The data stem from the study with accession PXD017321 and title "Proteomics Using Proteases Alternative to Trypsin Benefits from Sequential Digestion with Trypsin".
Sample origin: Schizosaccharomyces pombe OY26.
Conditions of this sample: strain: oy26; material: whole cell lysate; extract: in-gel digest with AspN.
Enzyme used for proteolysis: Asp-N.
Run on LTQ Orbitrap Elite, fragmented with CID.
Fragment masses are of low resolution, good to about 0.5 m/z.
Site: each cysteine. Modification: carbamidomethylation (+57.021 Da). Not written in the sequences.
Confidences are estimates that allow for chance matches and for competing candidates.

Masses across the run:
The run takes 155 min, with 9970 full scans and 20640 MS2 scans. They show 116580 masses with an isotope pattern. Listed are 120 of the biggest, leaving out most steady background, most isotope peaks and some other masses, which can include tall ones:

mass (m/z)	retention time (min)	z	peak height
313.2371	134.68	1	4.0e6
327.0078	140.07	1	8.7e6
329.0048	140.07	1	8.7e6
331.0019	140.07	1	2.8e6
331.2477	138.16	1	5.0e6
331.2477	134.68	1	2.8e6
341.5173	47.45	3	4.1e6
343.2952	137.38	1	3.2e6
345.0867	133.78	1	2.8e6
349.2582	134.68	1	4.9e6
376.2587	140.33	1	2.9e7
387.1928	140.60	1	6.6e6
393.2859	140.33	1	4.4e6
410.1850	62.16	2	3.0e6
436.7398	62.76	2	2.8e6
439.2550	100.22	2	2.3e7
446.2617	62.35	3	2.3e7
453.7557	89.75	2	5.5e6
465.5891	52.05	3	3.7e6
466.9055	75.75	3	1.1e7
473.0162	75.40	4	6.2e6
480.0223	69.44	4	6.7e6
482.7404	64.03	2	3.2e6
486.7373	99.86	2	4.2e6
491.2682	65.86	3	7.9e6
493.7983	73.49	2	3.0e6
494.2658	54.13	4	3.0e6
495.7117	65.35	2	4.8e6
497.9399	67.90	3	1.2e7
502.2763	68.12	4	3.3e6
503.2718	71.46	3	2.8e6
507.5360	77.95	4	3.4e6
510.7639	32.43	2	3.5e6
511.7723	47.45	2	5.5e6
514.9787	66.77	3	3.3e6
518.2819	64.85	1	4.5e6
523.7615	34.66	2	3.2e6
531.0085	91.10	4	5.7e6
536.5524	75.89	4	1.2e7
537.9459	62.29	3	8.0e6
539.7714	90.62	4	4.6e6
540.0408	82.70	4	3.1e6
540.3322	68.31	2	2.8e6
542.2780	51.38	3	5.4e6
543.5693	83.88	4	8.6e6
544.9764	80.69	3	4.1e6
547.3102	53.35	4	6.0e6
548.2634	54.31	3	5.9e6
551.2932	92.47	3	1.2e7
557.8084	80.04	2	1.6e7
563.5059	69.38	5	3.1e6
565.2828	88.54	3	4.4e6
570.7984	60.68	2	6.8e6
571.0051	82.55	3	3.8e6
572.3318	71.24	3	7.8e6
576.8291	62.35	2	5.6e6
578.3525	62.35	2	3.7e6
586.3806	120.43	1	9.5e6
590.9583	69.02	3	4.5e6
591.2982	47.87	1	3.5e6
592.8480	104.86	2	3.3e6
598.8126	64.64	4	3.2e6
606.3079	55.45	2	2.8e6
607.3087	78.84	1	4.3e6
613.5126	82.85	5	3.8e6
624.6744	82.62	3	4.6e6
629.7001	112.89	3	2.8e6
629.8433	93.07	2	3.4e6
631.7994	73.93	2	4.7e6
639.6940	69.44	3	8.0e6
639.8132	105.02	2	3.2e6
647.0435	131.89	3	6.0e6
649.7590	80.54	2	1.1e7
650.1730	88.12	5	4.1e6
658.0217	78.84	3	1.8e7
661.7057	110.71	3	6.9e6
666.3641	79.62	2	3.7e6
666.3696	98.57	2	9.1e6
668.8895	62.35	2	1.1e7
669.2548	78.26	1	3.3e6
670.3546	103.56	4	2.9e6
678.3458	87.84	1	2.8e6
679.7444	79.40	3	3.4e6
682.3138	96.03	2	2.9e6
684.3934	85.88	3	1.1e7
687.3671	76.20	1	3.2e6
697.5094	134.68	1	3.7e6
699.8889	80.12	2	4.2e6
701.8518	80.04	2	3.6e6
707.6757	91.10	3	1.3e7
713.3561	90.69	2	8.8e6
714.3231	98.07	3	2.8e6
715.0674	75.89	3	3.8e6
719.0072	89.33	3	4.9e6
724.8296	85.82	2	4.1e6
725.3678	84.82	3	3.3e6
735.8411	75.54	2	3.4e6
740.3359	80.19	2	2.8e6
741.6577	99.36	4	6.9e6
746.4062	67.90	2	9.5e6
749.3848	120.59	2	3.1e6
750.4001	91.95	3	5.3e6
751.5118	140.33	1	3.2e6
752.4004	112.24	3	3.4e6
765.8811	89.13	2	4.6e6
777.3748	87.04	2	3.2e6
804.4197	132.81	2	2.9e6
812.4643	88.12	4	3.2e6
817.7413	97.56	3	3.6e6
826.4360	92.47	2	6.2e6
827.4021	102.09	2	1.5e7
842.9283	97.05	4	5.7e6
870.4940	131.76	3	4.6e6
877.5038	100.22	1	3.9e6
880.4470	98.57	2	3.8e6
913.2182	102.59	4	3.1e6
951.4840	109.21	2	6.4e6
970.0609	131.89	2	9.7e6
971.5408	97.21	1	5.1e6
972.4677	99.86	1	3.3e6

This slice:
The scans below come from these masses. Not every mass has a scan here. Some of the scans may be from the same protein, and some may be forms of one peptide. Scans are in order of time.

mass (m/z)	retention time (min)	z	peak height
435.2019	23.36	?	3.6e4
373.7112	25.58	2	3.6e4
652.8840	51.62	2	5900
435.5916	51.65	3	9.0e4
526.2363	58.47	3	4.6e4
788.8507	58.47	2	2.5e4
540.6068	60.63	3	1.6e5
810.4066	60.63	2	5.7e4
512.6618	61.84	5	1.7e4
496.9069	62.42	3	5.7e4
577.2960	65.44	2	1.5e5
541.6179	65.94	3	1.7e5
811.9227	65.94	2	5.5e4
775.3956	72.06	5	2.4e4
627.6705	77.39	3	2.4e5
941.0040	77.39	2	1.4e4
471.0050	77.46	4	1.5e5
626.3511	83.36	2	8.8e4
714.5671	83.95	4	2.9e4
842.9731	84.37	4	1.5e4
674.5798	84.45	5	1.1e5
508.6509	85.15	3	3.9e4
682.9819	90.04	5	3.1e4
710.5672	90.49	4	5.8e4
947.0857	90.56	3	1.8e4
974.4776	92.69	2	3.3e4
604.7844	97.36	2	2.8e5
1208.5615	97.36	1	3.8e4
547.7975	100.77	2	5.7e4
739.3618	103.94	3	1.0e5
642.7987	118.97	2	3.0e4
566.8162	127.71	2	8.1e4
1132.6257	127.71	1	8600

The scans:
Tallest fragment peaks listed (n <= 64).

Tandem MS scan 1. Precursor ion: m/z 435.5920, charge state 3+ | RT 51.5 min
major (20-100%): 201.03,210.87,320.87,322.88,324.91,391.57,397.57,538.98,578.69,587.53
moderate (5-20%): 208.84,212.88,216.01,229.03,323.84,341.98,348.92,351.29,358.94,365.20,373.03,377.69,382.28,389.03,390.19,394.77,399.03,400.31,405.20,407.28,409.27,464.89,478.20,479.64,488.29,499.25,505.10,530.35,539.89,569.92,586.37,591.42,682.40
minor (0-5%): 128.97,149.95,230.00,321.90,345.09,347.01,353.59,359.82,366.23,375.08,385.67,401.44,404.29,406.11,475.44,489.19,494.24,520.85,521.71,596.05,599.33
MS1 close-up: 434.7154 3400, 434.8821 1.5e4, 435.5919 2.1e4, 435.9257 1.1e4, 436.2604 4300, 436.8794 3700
ID: DLTKKQLISKM 99%
From: Phosphatidylethanolamine N-methyltransferase (cho2, O74787)
Ions assigned:
m/z 538.98: y9(2+)
m/z 578.69: b10(2+)
m/z 397.57: y10(3+)
m/z 201.03: a2
m/z 365.20: y3
m/z 478.20: y4
m/z 591.42: y5
m/z 229.03: b2
m/z 586.37: b5
m/z 366.23: y3 isotope
m/z 149.95: y1

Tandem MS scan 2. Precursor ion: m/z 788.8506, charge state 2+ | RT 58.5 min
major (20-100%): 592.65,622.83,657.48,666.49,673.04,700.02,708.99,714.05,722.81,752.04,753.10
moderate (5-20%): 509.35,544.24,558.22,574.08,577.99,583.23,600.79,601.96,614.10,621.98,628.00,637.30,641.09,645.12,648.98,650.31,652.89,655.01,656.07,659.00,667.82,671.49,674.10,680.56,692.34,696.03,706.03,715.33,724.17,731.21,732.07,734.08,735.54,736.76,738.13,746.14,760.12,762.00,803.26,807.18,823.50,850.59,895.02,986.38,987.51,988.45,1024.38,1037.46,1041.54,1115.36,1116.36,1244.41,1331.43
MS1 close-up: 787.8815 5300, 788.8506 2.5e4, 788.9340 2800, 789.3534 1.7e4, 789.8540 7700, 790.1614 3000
ID: DEYKRMYEESIN 99%
From: Probable acetyl-coenzyme A synthetase (SPCC191.02c, P78773)
Ions assigned:
m/z 722.81: b11(2+)
m/z 666.49: b10(2+) or y10(2+)
m/z 622.83: b9(2+)
m/z 1115.36: b8
m/z 692.34: b5
m/z 986.38: b7
m/z 1244.41: b9
m/z 823.50: b6
m/z 1024.38: y8-17
m/z 1116.36: b8 isotope
m/z 1041.54: y8
m/z 1331.43: b10

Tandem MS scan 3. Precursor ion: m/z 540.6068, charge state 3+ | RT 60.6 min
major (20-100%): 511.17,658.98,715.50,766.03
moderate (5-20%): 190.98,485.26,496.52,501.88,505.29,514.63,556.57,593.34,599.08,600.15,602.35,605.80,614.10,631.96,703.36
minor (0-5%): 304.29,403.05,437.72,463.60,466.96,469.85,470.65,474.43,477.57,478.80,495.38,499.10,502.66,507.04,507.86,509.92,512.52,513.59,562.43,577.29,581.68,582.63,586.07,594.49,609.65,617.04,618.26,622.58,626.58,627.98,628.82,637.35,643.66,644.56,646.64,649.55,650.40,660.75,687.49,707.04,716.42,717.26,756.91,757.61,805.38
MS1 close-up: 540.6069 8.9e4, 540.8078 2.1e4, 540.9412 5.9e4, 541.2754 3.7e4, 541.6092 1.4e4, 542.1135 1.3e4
ID: DRVNDSECKVIITA 99%
From: Probable acetyl-coenzyme A synthetase (SPCC191.02c, P78773)
Ions assigned:
m/z 715.50: b12(2+)
m/z 658.98: b11(2+)
m/z 766.03: b13(2+)
m/z 511.17: y9(2+) or b13(3+)
m/z 600.15: b5
m/z 602.35: b10(2+)
m/z 190.98: y2
m/z 593.34: b10-18(2+)
m/z 485.26: b4

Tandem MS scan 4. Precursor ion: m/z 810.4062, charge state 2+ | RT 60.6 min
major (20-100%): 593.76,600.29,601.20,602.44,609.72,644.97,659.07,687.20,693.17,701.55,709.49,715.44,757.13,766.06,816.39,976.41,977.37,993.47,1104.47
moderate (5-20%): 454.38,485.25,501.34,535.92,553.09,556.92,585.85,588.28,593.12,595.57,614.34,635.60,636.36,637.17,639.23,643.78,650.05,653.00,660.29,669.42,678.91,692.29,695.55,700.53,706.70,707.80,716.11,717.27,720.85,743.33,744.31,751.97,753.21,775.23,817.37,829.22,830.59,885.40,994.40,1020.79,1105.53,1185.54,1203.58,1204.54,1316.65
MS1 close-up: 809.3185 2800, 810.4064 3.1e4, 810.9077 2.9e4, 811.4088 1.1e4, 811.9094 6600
The same neutral mass as scan 3, at another charge and at about the same time. Shared peaks include scan 3's b4, b5, b10(2+), b11(2+), b12(2+) and b13(2+).
ID: DRVNDSECKVIITA 99%
From: Probable acetyl-coenzyme A synthetase (SPCC191.02c, P78773)
Ions assigned:
m/z 659.07: b11(2+)
m/z 600.29: b5
m/z 602.44: b10(2+)
m/z 976.41: b8
m/z 715.44: b12(2+)
m/z 816.39: b7
m/z 1104.47: b9
m/z 601.20: b5 isotope
m/z 687.20: b6
m/z 977.37: b8 isotope
m/z 766.06: b13(2+)
m/z 1203.58: b10
m/z 485.25: b4
m/z 1204.54: b10 isotope
m/z 1105.53: b9 isotope
m/z 817.37: b7 isotope
m/z 1185.54: b10-18
m/z 1316.65: b11
m/z 669.42: b6-18

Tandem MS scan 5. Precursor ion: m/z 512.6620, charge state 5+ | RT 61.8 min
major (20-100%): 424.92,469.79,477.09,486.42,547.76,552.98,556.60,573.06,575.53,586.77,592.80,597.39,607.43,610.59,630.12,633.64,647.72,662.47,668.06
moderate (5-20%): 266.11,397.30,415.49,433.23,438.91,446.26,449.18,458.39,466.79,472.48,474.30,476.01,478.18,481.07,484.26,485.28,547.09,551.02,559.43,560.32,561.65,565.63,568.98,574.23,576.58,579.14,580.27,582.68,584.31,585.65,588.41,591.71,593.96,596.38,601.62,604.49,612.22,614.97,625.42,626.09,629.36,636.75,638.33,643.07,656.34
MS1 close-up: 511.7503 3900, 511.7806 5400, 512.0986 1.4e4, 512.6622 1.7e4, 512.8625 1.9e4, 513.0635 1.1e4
ID: DTRSVNGYNINTRFQPRVHEVG 60%; else ASGVYSAKQNLANTFVNALVNAGYS 5%
More than one peptide fits the precursor and some of the fragments.
From: Probable proteasome subunit beta type-6 (pam1, Q9UQY2), if the peptide is right
Ions assigned (top candidate):
m/z 556.60: y14(3+)
m/z 668.06: y17(3+) or b12(2+)
m/z 559.43: b5

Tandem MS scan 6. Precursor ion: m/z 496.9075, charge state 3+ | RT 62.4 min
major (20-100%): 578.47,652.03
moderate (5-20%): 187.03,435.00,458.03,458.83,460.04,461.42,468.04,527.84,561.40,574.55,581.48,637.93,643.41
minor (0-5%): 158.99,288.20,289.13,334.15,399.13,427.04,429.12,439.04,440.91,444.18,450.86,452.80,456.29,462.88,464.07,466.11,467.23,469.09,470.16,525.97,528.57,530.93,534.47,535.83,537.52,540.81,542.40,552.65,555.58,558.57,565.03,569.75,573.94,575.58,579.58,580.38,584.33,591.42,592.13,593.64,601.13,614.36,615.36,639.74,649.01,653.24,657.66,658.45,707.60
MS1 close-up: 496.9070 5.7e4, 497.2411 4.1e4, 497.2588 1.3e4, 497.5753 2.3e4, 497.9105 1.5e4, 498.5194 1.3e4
ID: DAFTSAGERHIEVG 99%
From: Probable proteasome subunit beta type-6 (pam1, Q9UQY2)
Ions assigned:
m/z 652.03: y12(2+)
m/z 578.47: y11(2+)
m/z 435.00: b4 or y12(3+)
m/z 527.84: y10(2+) or b10-18(2+)
m/z 187.03: b2

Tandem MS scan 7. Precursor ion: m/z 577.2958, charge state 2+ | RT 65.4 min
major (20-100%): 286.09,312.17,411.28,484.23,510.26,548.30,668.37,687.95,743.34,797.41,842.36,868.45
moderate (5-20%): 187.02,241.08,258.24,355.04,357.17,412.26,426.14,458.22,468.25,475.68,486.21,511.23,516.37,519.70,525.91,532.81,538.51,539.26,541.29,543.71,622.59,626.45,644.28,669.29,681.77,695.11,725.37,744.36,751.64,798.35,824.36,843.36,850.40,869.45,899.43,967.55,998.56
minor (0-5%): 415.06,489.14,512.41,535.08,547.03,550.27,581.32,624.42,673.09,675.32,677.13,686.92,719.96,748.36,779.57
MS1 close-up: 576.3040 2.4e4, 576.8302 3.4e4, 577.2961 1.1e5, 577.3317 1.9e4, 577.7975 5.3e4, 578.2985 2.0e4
ID: DAVAESAVVGVH 99%
From: Probable acetyl-coenzyme A synthetase (SPCC191.02c, P78773)
Ions assigned:
m/z 868.45: y9
m/z 668.37: y7
m/z 797.41: y8
m/z 510.26: y5
m/z 842.36: b9
m/z 411.28: y4
m/z 312.17: y3
m/z 484.23: y10(2+)
m/z 743.34: b8
m/z 286.09: b3
m/z 486.21: b5
m/z 644.28: b7
m/z 869.45: y9 isotope
m/z 798.35: y8 isotope
m/z 187.02: b2
m/z 357.17: b4
m/z 519.70: y11(2+)
m/z 850.40: y9-18
m/z 843.36: b9 isotope
m/z 824.36: b9-18
m/z 412.26: y4 isotope
m/z 998.56: b11
m/z 725.37: b8-18
m/z 669.29: y7 isotope
m/z 967.55: y10
m/z 744.36: b8 isotope
m/z 458.22: a5
m/z 468.25: b5-18
m/z 511.23: y5 isotope
m/z 899.43: b10
m/z 258.24: a3
m/z 581.32: y6

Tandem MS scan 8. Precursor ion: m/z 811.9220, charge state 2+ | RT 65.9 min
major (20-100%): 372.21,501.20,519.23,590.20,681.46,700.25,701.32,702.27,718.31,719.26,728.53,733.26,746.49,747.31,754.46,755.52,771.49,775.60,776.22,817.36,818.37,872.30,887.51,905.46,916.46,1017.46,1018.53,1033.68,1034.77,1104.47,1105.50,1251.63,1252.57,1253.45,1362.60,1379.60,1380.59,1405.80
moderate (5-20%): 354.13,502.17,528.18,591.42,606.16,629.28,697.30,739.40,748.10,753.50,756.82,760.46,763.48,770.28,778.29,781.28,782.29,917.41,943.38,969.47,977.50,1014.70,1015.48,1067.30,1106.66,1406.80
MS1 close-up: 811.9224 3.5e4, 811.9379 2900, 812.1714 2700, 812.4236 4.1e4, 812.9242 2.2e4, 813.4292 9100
ID: DKQFSTVVQGSIDKA 99%
From: Probable acetyl-coenzyme A synthetase (SPCC191.02c, P78773)
Ions assigned:
m/z 1104.47: y11
m/z 1251.63: y12
m/z 754.46: y14(2+)
m/z 590.20: y6
m/z 1017.46: y10
m/z 1105.50: y11 isotope
m/z 1252.57: y12 isotope
m/z 905.46: b8
m/z 718.31: y7
m/z 916.46: y9
m/z 817.36: y8
m/z 519.23: b4
m/z 1379.60: y13
m/z 1018.53: y10 isotope
m/z 887.51: b8-18
m/z 681.46: y13-18(2+)
m/z 501.20: b4-18
m/z 1380.59: y13 isotope
m/z 372.21: b3
m/z 1362.60: y13-17
m/z 719.26: y7 isotope
m/z 818.37: y8 isotope
m/z 1015.48: b9-18
m/z 354.13: b3-18
m/z 606.16: b5
m/z 917.41: y9 isotope

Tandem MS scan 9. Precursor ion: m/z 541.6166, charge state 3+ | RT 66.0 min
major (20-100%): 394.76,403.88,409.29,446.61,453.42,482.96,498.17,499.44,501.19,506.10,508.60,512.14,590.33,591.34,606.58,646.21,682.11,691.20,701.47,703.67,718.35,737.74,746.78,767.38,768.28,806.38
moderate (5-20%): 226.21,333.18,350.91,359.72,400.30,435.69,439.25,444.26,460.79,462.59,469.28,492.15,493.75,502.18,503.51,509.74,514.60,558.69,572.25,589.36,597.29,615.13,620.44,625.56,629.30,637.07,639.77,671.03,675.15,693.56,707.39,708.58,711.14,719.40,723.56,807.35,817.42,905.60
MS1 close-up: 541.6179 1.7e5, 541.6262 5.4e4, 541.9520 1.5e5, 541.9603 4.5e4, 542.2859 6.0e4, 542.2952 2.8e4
The same neutral mass as scan 8, in a different charge state and at about the same time. Recurring here: scan 8's y6, y7 and y8.
ID: DKQFSTVVQGSIDKA 99%
From: Probable acetyl-coenzyme A synthetase (SPCC191.02c, P78773)
Ions assigned:
m/z 590.33: y6
m/z 453.42: b8(2+)
m/z 767.38: b14(2+)
m/z 512.14: b14(3+)
m/z 806.38: b7
m/z 718.35: y7
m/z 409.29: y8(2+)
m/z 591.34: y6 isotope
m/z 403.88: b7(2+)
m/z 807.35: b7 isotope
m/z 817.42: y8
m/z 707.39: b6
m/z 333.18: y3
m/z 359.72: y7(2+)
m/z 719.40: y7 isotope
m/z 589.36: b11(2+) or b5-17

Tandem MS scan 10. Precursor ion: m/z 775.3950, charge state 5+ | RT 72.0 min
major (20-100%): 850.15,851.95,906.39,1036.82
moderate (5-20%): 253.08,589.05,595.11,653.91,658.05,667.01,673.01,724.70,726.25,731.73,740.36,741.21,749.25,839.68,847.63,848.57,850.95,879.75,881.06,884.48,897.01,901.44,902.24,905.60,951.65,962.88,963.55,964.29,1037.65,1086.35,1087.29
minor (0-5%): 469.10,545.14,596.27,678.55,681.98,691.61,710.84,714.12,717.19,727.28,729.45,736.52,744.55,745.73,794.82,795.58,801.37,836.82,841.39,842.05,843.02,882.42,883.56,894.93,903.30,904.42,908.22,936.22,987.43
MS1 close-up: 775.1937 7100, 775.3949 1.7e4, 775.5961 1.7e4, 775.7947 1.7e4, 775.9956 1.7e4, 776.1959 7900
ID: DHSEPERYGCTPSGKVFLLPKEQENRRSILETV via the M+1 peak 90%
From: Phosphatidylethanolamine N-methyltransferase (cho2, O74787)
Ions assigned:
m/z 906.39: y15(2+)
m/z 850.15: y14(2+)
m/z 1036.82: y17(2+)
m/z 847.63: y22(3+)
m/z 1086.35: y18(2+)
m/z 962.88: y16(2+)
m/z 667.01: b11(2+)
m/z 724.70: y18(3+)
m/z 253.08: b2
m/z 469.10: b4

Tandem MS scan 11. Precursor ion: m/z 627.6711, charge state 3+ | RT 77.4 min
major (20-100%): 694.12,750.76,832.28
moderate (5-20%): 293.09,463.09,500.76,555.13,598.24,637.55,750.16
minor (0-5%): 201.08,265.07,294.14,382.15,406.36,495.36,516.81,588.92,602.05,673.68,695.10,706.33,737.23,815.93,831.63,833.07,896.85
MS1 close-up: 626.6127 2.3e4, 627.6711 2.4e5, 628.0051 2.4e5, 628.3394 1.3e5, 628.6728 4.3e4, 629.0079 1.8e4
ID: DRHAIARPDAVALIYEA 99%
From: Probable acetyl-coenzyme A synthetase (SPCC191.02c, P78773)
Ions assigned:
m/z 750.76: b14(2+)
m/z 832.28: b15(2+)
m/z 694.12: b13(2+)
m/z 555.13: b15(3+)
m/z 598.24: b16(3+)
m/z 500.76: b14(3+)
m/z 637.55: b12(2+)
m/z 602.05: b11(2+)
m/z 382.15: y3
m/z 896.85: b16(2+)

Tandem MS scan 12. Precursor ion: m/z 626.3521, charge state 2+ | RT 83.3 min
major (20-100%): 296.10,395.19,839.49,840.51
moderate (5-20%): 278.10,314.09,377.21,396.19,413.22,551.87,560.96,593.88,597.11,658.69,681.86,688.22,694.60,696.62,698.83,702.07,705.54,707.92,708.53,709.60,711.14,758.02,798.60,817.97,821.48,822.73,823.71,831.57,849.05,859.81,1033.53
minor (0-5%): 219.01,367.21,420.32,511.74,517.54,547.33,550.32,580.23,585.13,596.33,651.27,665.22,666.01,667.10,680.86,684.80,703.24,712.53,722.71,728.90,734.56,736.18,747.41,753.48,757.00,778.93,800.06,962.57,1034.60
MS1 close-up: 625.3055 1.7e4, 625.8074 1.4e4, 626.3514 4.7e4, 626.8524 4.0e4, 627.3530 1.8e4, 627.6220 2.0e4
ID: DPTVPKPNIASL 99%
From: Probable acetyl-coenzyme A synthetase (SPCC191.02c, P78773)
Ions assigned:
m/z 839.49: y8
m/z 395.19: b4-18
m/z 840.51: y8 isotope
m/z 296.10: b3-18
m/z 413.22: b4
m/z 821.48: y8-18 or a8
m/z 1033.53: b10
m/z 831.57: b8-18
m/z 396.19: b4-18 isotope
m/z 314.09: b3
m/z 962.57: b9
m/z 1034.60: b10 isotope
m/z 219.01: y2
m/z 596.33: y6-18

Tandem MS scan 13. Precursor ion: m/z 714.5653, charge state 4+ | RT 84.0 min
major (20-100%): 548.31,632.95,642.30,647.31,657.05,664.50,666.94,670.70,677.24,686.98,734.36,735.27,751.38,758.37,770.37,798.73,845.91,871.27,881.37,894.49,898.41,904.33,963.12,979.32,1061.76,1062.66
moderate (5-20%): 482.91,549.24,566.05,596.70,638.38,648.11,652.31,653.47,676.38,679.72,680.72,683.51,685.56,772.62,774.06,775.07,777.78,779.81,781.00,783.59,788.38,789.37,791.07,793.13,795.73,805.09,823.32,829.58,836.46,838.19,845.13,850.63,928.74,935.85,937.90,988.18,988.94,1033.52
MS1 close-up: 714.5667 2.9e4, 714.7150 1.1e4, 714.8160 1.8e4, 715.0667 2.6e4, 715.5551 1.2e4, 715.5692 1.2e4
ID: DEYKRM(+15.99)YEESINDPSTFWGNMAR 99%
From: Probable acetyl-coenzyme A synthetase (SPCC191.02c, P78773)
Ions assigned:
m/z 734.36: y6
m/z 548.31: y5
m/z 735.27: y6 isotope
m/z 770.37: b18(3+)
m/z 1061.76: b17(2+)
m/z 798.73: y14(2+)
m/z 881.37: y7
m/z 988.18: b16(2+)
m/z 549.24: y5 isotope

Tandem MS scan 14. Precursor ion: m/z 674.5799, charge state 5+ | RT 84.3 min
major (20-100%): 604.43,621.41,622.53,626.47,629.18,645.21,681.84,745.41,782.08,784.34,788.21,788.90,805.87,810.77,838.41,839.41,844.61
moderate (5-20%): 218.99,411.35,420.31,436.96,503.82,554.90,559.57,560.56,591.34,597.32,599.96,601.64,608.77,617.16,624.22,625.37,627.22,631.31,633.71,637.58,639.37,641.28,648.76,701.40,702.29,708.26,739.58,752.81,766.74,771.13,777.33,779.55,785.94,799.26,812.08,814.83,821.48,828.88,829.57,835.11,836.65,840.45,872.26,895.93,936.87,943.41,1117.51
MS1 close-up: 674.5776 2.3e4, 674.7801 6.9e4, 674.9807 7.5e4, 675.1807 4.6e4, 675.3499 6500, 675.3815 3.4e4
ID: TKNPVDHTLIIEPPVRLHGDPTVPKPNIASL 90%
From: Probable acetyl-coenzyme A synthetase (SPCC191.02c, P78773)
Ions assigned:
m/z 788.90: y22(3+)
m/z 604.43: b16(3+)
m/z 844.61: b23(3+)
m/z 839.41: y8
m/z 745.41: b20(3+)
m/z 626.47: y12(2+)
m/z 771.13: y15-18(2+)
m/z 840.45: y8 isotope
m/z 617.16: b11(2+)
m/z 821.48: y8-18
m/z 503.82: b9(2+)
m/z 218.99: y2
m/z 597.32: y6-17
m/z 420.31: y8(2+)

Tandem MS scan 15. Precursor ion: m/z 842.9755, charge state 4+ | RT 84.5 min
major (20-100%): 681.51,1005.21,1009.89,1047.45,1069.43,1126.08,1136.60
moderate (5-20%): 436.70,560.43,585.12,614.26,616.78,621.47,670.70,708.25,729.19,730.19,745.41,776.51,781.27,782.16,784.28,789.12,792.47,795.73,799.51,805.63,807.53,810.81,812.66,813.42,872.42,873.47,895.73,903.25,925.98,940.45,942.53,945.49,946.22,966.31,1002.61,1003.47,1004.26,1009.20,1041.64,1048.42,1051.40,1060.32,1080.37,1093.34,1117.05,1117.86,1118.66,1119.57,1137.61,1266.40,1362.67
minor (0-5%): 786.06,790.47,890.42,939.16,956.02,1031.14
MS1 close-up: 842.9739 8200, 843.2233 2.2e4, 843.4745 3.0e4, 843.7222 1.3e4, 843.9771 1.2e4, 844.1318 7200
ID: TKNPVDHTLIIEPPVRLHGDPTVPKPNIASL 90%
From: Probable acetyl-coenzyme A synthetase (SPCC191.02c, P78773)
Ions assigned:
m/z 1069.43: y20(2+)
m/z 681.51: b12(2+)
m/z 1047.45: y29(3+)
m/z 1126.08: y21(2+)
m/z 1136.60: y11
m/z 1137.61: y11 isotope
m/z 560.43: b10(2+)
m/z 616.78: b11(2+)
m/z 614.26: y6
m/z 792.47: b7
m/z 956.02: y18(2+)
m/z 1031.14: b18(2+)

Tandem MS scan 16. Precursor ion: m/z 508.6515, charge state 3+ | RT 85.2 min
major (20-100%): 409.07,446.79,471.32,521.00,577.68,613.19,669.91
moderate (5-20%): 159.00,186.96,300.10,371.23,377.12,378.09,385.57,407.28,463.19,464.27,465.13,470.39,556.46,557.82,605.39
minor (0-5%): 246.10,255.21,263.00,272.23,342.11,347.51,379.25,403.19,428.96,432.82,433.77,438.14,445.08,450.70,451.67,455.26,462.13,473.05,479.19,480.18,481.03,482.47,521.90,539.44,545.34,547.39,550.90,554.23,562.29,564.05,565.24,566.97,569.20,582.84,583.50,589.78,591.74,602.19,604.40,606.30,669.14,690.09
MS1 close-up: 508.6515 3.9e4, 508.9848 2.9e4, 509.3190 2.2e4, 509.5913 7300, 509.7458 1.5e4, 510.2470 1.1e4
ID: DALALVKRIQQRI 99%
From: Probable proteasome subunit beta type-6 (pam1, Q9UQY2)
Ions assigned:
m/z 613.19: y10(2+)
m/z 577.68: y9(2+)
m/z 471.32: y7(2+)
m/z 669.91: y11(2+)
m/z 446.79: y11(3+)
m/z 521.00: y8(2+)
m/z 409.07: y10(3+)
m/z 470.39: y12(3+)
m/z 371.23: b4
m/z 300.10: b3
m/z 186.96: b2
m/z 159.00: a2

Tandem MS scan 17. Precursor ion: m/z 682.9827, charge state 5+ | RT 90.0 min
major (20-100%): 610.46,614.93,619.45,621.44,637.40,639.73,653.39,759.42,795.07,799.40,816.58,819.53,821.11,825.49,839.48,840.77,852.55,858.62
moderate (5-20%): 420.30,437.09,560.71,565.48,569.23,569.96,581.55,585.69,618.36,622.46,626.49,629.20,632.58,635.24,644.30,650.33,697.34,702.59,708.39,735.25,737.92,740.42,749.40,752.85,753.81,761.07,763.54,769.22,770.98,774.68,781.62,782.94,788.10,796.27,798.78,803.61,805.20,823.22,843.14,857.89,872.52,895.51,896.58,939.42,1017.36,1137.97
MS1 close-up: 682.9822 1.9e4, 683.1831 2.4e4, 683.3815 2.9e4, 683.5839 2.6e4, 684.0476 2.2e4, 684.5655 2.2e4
Against scan 14, this peptide measures about 42.01 Da heavier. Shared peaks include scan 14's y8, y8(2+) and y12(2+). Shifted by that mass, divided by the ion's charge: that scan's b20(3+) to 759.42.
ID: (+42.01)-TKNPVDHTLIIEPPVRLHGDPTVPKPNIASL 90%
From: Probable acetyl-coenzyme A synthetase (SPCC191.02c, P78773)
Ions assigned:
m/z 799.40: b14(2+)
m/z 759.42: b20(3+)
m/z 839.48: y8
m/z 702.59: b12(2+)
m/z 420.30: y8(2+)
m/z 857.89: y16(2+)
m/z 697.34: b6
m/z 626.49: y12(2+)

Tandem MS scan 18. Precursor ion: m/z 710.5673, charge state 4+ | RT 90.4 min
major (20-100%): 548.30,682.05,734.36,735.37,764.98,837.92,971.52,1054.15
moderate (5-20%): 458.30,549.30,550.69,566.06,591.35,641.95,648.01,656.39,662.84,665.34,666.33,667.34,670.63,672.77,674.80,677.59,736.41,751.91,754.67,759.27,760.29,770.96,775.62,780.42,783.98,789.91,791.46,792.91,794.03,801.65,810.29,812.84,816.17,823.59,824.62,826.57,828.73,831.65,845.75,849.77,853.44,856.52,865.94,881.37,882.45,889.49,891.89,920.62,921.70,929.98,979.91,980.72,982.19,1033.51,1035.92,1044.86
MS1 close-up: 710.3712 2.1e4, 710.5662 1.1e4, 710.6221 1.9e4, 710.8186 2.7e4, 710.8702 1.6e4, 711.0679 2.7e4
Relative to scan 13, the neutral mass is about 15.99 Da lighter. Shared peaks include that scan's y5, y6 and y7. Moved by the same mass, divided by the ion's charge: scan 13's b16(2+) to 979.91, b18(3+) to 764.98.
ID: DEYKRMYEESINDPSTFWGNMAR 90%
From: Probable acetyl-coenzyme A synthetase (SPCC191.02c, P78773)
Ions assigned:
m/z 764.98: b18(3+)
m/z 548.30: y5
m/z 734.36: y6
m/z 735.37: y6 isotope
m/z 549.30: y5 isotope
m/z 920.62: b15-18(2+)
m/z 881.37: y7
m/z 770.96: b12-18(2+)
m/z 666.33: b10(2+)
m/z 979.91: b16(2+)

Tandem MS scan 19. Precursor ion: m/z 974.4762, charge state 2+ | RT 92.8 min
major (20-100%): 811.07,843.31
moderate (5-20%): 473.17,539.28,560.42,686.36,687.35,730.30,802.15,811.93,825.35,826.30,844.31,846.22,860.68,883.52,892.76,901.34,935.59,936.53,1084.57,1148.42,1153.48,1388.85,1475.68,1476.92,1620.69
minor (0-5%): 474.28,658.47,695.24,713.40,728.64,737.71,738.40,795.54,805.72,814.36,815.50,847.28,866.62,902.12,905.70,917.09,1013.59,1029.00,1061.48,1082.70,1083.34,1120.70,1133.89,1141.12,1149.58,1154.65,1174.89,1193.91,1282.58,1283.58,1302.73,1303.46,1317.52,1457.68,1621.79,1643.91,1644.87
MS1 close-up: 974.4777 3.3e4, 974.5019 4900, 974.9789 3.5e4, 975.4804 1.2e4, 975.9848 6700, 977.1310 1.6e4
ID: DLVPKIEAFCQSSPASAQ 99%
From: BAG family molecular chaperone regulator 1B (bag102, O59739)
Ions assigned:
m/z 811.07: y15(2+)
m/z 1475.68: b13
m/z 473.17: y5
m/z 802.15: y15-18(2+)
m/z 935.59: y9
m/z 560.42: y6
m/z 1620.69: y15
m/z 1388.85: b12
m/z 860.68: y16(2+)
m/z 1153.48: y11
m/z 474.28: y5 isotope
m/z 1621.79: y15 isotope
m/z 1082.70: y10
m/z 1282.58: y12
m/z 795.54: b7
m/z 1644.87: b15 isotope
m/z 1457.68: b13-18
m/z 1643.91: b15
m/z 1013.59: b9
m/z 917.09: y17(2+)
m/z 866.62: b8
m/z 1154.65: y11 isotope

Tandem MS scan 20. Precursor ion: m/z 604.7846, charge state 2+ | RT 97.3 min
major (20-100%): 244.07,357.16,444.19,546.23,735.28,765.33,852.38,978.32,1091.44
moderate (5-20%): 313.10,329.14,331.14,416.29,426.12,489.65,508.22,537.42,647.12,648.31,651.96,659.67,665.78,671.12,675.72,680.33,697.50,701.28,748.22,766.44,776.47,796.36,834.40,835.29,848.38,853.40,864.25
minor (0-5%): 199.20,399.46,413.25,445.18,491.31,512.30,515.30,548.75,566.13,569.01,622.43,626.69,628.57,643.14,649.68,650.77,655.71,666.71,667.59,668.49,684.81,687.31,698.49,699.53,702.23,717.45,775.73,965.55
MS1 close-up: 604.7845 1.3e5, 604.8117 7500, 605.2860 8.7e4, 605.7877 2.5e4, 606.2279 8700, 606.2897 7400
ID: DGAISPCYNLV 99%
From: Probable acetyl-coenzyme A synthetase (SPCC191.02c, P78773)
Ions assigned:
m/z 765.33: y6
m/z 852.38: y7
m/z 444.19: b5
m/z 357.16: b4
m/z 244.07: b3
m/z 1091.44: b10
m/z 978.32: b9
m/z 701.28: b7
m/z 853.40: y7 isotope
m/z 426.12: b5-18
m/z 329.14: a4
m/z 748.22: y6-17
m/z 864.25: b8
m/z 766.44: y6 isotope
m/z 835.29: y7-17
m/z 834.40: y7-18
m/z 508.22: y4
m/z 491.31: y4-17
m/z 965.55: y8
m/z 702.23: b7 isotope
m/z 445.18: b5 isotope

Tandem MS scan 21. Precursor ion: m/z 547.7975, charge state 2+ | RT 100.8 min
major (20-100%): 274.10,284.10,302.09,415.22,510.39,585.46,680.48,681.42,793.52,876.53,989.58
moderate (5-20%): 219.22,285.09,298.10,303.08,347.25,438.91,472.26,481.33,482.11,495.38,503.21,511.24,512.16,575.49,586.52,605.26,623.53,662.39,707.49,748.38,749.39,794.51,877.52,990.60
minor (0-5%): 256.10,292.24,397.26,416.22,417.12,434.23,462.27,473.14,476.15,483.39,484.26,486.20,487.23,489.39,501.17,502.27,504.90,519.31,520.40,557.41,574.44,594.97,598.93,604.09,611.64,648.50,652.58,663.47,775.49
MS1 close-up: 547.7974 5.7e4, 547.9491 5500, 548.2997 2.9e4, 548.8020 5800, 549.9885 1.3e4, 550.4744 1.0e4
ID: DWIGLYKLS 99%
From: Phosphatidylethanolamine N-methyltransferase (cho2, O74787)
Ions assigned:
m/z 680.48: y6
m/z 302.09: b2
m/z 793.52: y7
m/z 510.39: y4
m/z 876.53: b7
m/z 989.58: b8
m/z 681.42: y6 isotope
m/z 415.22: b3
m/z 274.10: a2
m/z 284.10: b2-18
m/z 585.46: b5
m/z 495.38: b8(2+)
m/z 748.38: b6
m/z 990.60: b8 isotope
m/z 794.51: y7 isotope
m/z 877.52: b7 isotope
m/z 511.24: y4 isotope
m/z 481.33: y8-18(2+)
m/z 472.26: b4
m/z 662.39: y6-18
m/z 623.53: y5
m/z 219.22: y2
m/z 749.39: b6 isotope
m/z 347.25: y3
m/z 586.52: b5 isotope
m/z 557.41: a5
m/z 775.49: y7-18
m/z 416.22: b3 isotope
m/z 473.14: b4 isotope

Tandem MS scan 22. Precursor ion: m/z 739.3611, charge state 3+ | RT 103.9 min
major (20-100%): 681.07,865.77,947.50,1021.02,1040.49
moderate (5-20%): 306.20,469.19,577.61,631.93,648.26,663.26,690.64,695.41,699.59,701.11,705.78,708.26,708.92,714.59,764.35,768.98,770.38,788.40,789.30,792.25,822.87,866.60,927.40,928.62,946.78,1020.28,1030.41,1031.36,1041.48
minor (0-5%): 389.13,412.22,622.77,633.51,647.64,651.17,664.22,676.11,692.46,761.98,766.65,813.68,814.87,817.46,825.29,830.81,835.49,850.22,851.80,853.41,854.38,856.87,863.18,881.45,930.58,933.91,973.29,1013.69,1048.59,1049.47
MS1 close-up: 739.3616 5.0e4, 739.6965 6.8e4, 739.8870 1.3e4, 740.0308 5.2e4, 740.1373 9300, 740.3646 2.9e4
ID: DRYIDTYLKPYPGFYFTG 99%
From: Probable acetyl-coenzyme A synthetase (SPCC191.02c, P78773)
Ions assigned:
m/z 865.77: b14(2+)
m/z 1040.49: b8
m/z 681.07: b16(3+)
m/z 631.93: b15(3+)
m/z 1041.48: b8 isotope
m/z 705.78: b11-18(2+)
m/z 946.78: b15(2+)
m/z 714.59: b17(3+) or b11(2+)
m/z 1020.28: b16(2+)
m/z 927.40: b7
m/z 663.26: b5
m/z 1030.41: y9-18
m/z 770.38: y7-18
m/z 788.40: y7
m/z 1031.36: y9-18 isotope
m/z 764.35: b6
m/z 469.19: y4-18
m/z 1048.59: y9
m/z 633.51: b10(2+)
m/z 664.22: b5 isotope

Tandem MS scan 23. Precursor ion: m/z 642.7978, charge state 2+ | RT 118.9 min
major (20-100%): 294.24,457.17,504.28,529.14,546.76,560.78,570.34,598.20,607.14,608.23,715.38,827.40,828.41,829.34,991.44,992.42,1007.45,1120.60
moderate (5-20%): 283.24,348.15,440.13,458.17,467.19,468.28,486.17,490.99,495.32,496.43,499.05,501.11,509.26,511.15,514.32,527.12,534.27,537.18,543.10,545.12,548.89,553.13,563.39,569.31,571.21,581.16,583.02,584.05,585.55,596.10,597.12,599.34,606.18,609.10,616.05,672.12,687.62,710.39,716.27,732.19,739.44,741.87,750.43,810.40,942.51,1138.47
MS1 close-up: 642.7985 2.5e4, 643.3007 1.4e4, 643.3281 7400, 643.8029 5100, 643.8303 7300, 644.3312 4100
ID: DAPSSWALYFQ 85%; else DAPSSAWLYFQ 15%
The order of two neighbouring residues is in doubt.
From: Cytochrome c oxidase subunit 2 (cox2, P21534)
Ions assigned (top candidate):
m/z 828.41: b8
m/z 457.17: y3
m/z 570.34: y4
m/z 294.24: y2
m/z 991.44: b9
m/z 715.38: b7
m/z 1120.60: b10-18
m/z 829.34: b8 isotope
m/z 827.40: y6
m/z 992.42: b9 isotope
m/z 1138.47: b10
m/z 571.21: y4 isotope
m/z 810.40: b8-18 or y6-17
m/z 440.13: b5-18 or y3-17
m/z 716.27: b7 isotope

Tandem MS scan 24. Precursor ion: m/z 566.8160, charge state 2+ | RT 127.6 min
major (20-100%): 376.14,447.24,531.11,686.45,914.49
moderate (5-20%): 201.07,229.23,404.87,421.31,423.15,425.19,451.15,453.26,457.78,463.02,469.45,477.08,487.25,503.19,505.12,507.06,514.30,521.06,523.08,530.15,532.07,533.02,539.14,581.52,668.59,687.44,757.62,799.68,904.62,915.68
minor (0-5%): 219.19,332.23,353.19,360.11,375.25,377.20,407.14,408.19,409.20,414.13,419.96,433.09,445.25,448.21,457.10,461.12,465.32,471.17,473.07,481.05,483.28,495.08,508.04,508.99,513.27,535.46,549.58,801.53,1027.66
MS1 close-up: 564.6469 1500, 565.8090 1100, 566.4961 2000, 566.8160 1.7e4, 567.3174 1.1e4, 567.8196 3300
ID: DIFAPGSLILS 99%
From: Subtilase-type proteinase psp3 (psp3, Q9UTS0)
Ions assigned:
m/z 686.45: y7
m/z 447.24: b4
m/z 914.49: b9
m/z 376.14: b3
m/z 514.30: y5-18
m/z 687.44: y7 isotope
m/z 201.07: a2 or y2-18
m/z 229.23: b2
m/z 757.62: y8
m/z 915.68: b9 isotope
m/z 904.62: y9
m/z 377.20: b3 isotope
m/z 445.25: y4
m/z 332.23: y3
m/z 219.19: y2
m/z 1027.66: b10
m/z 801.53: b8
m/z 448.21: b4 isotope

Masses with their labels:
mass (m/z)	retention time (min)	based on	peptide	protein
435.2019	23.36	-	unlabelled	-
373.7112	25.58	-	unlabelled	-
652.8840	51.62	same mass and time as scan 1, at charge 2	DLTKKQLISKM	cho2
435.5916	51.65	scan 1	DLTKKQLISKM	cho2
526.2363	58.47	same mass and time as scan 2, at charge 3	DEYKRMYEESIN	SPCC191.02c
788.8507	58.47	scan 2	DEYKRMYEESIN	SPCC191.02c
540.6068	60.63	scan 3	DRVNDSECKVIITA	SPCC191.02c
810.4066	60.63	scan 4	DRVNDSECKVIITA	SPCC191.02c
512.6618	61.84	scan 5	DTRSVNGYNINTRFQPRVHEVG (uncertain)	pam1, if the peptide is right
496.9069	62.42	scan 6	DAFTSAGERHIEVG	pam1
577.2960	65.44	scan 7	DAVAESAVVGVH	SPCC191.02c
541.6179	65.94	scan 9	DKQFSTVVQGSIDKA	SPCC191.02c
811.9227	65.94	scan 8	DKQFSTVVQGSIDKA	SPCC191.02c
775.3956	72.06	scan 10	DHSEPERYGCTPSGKVFLLPKEQENRRSILETV via the M+1 peak	cho2
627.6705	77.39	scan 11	DRHAIARPDAVALIYEA	SPCC191.02c
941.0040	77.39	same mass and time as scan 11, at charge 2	DRHAIARPDAVALIYEA	SPCC191.02c
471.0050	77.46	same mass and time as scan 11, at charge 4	DRHAIARPDAVALIYEA	SPCC191.02c
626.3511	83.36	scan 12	DPTVPKPNIASL	SPCC191.02c
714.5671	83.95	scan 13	DEYKRM(+15.99)YEESINDPSTFWGNMAR	SPCC191.02c
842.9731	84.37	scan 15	TKNPVDHTLIIEPPVRLHGDPTVPKPNIASL	SPCC191.02c
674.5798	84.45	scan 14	TKNPVDHTLIIEPPVRLHGDPTVPKPNIASL	SPCC191.02c
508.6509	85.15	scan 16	DALALVKRIQQRI	pam1
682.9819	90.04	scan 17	(+42.01)-TKNPVDHTLIIEPPVRLHGDPTVPKPNIASL	SPCC191.02c
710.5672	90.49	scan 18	DEYKRMYEESINDPSTFWGNMAR	SPCC191.02c
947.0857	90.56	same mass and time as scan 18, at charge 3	DEYKRMYEESINDPSTFWGNMAR	SPCC191.02c
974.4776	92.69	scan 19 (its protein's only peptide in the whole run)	DLVPKIEAFCQSSPASAQ	bag102 (rests on one peptide)
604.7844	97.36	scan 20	DGAISPCYNLV	SPCC191.02c
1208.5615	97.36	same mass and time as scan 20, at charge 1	DGAISPCYNLV	SPCC191.02c
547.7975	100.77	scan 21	DWIGLYKLS	cho2
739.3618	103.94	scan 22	DRYIDTYLKPYPGFYFTG	SPCC191.02c
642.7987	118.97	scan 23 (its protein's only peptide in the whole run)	DAPSSWALYFQ	cox2 (rests on one peptide)
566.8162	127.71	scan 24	DIFAPGSLILS	psp3
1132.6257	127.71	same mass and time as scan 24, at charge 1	DIFAPGSLILS	psp3

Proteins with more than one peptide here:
- Scans 1, 10 and 21: 3 peptides of Phosphatidylethanolamine N-methyltransferase (cho2, O74787). These scans cover residues 62-94, 178-188 and 722-730 of its 905 residues.
- Scans 2, 3, 4, 7, 8, 9, 11, 12, 13, 14, 15, 17, 18, 20 and 22: 10 peptides of Probable acetyl-coenzyme A synthetase (SPCC191.02c, P78773). These scans cover residues 2-55, 61-75, 82-109, 183-196, 492-509 and 550-561 of its 662 residues.
- Scans 6 and 16: 2 peptides of Probable proteasome subunit beta type-6 (pam1, Q9UQY2). These scans cover residues 64-76 and 189-202 of its 225 residues. Scan 5 may belong here too.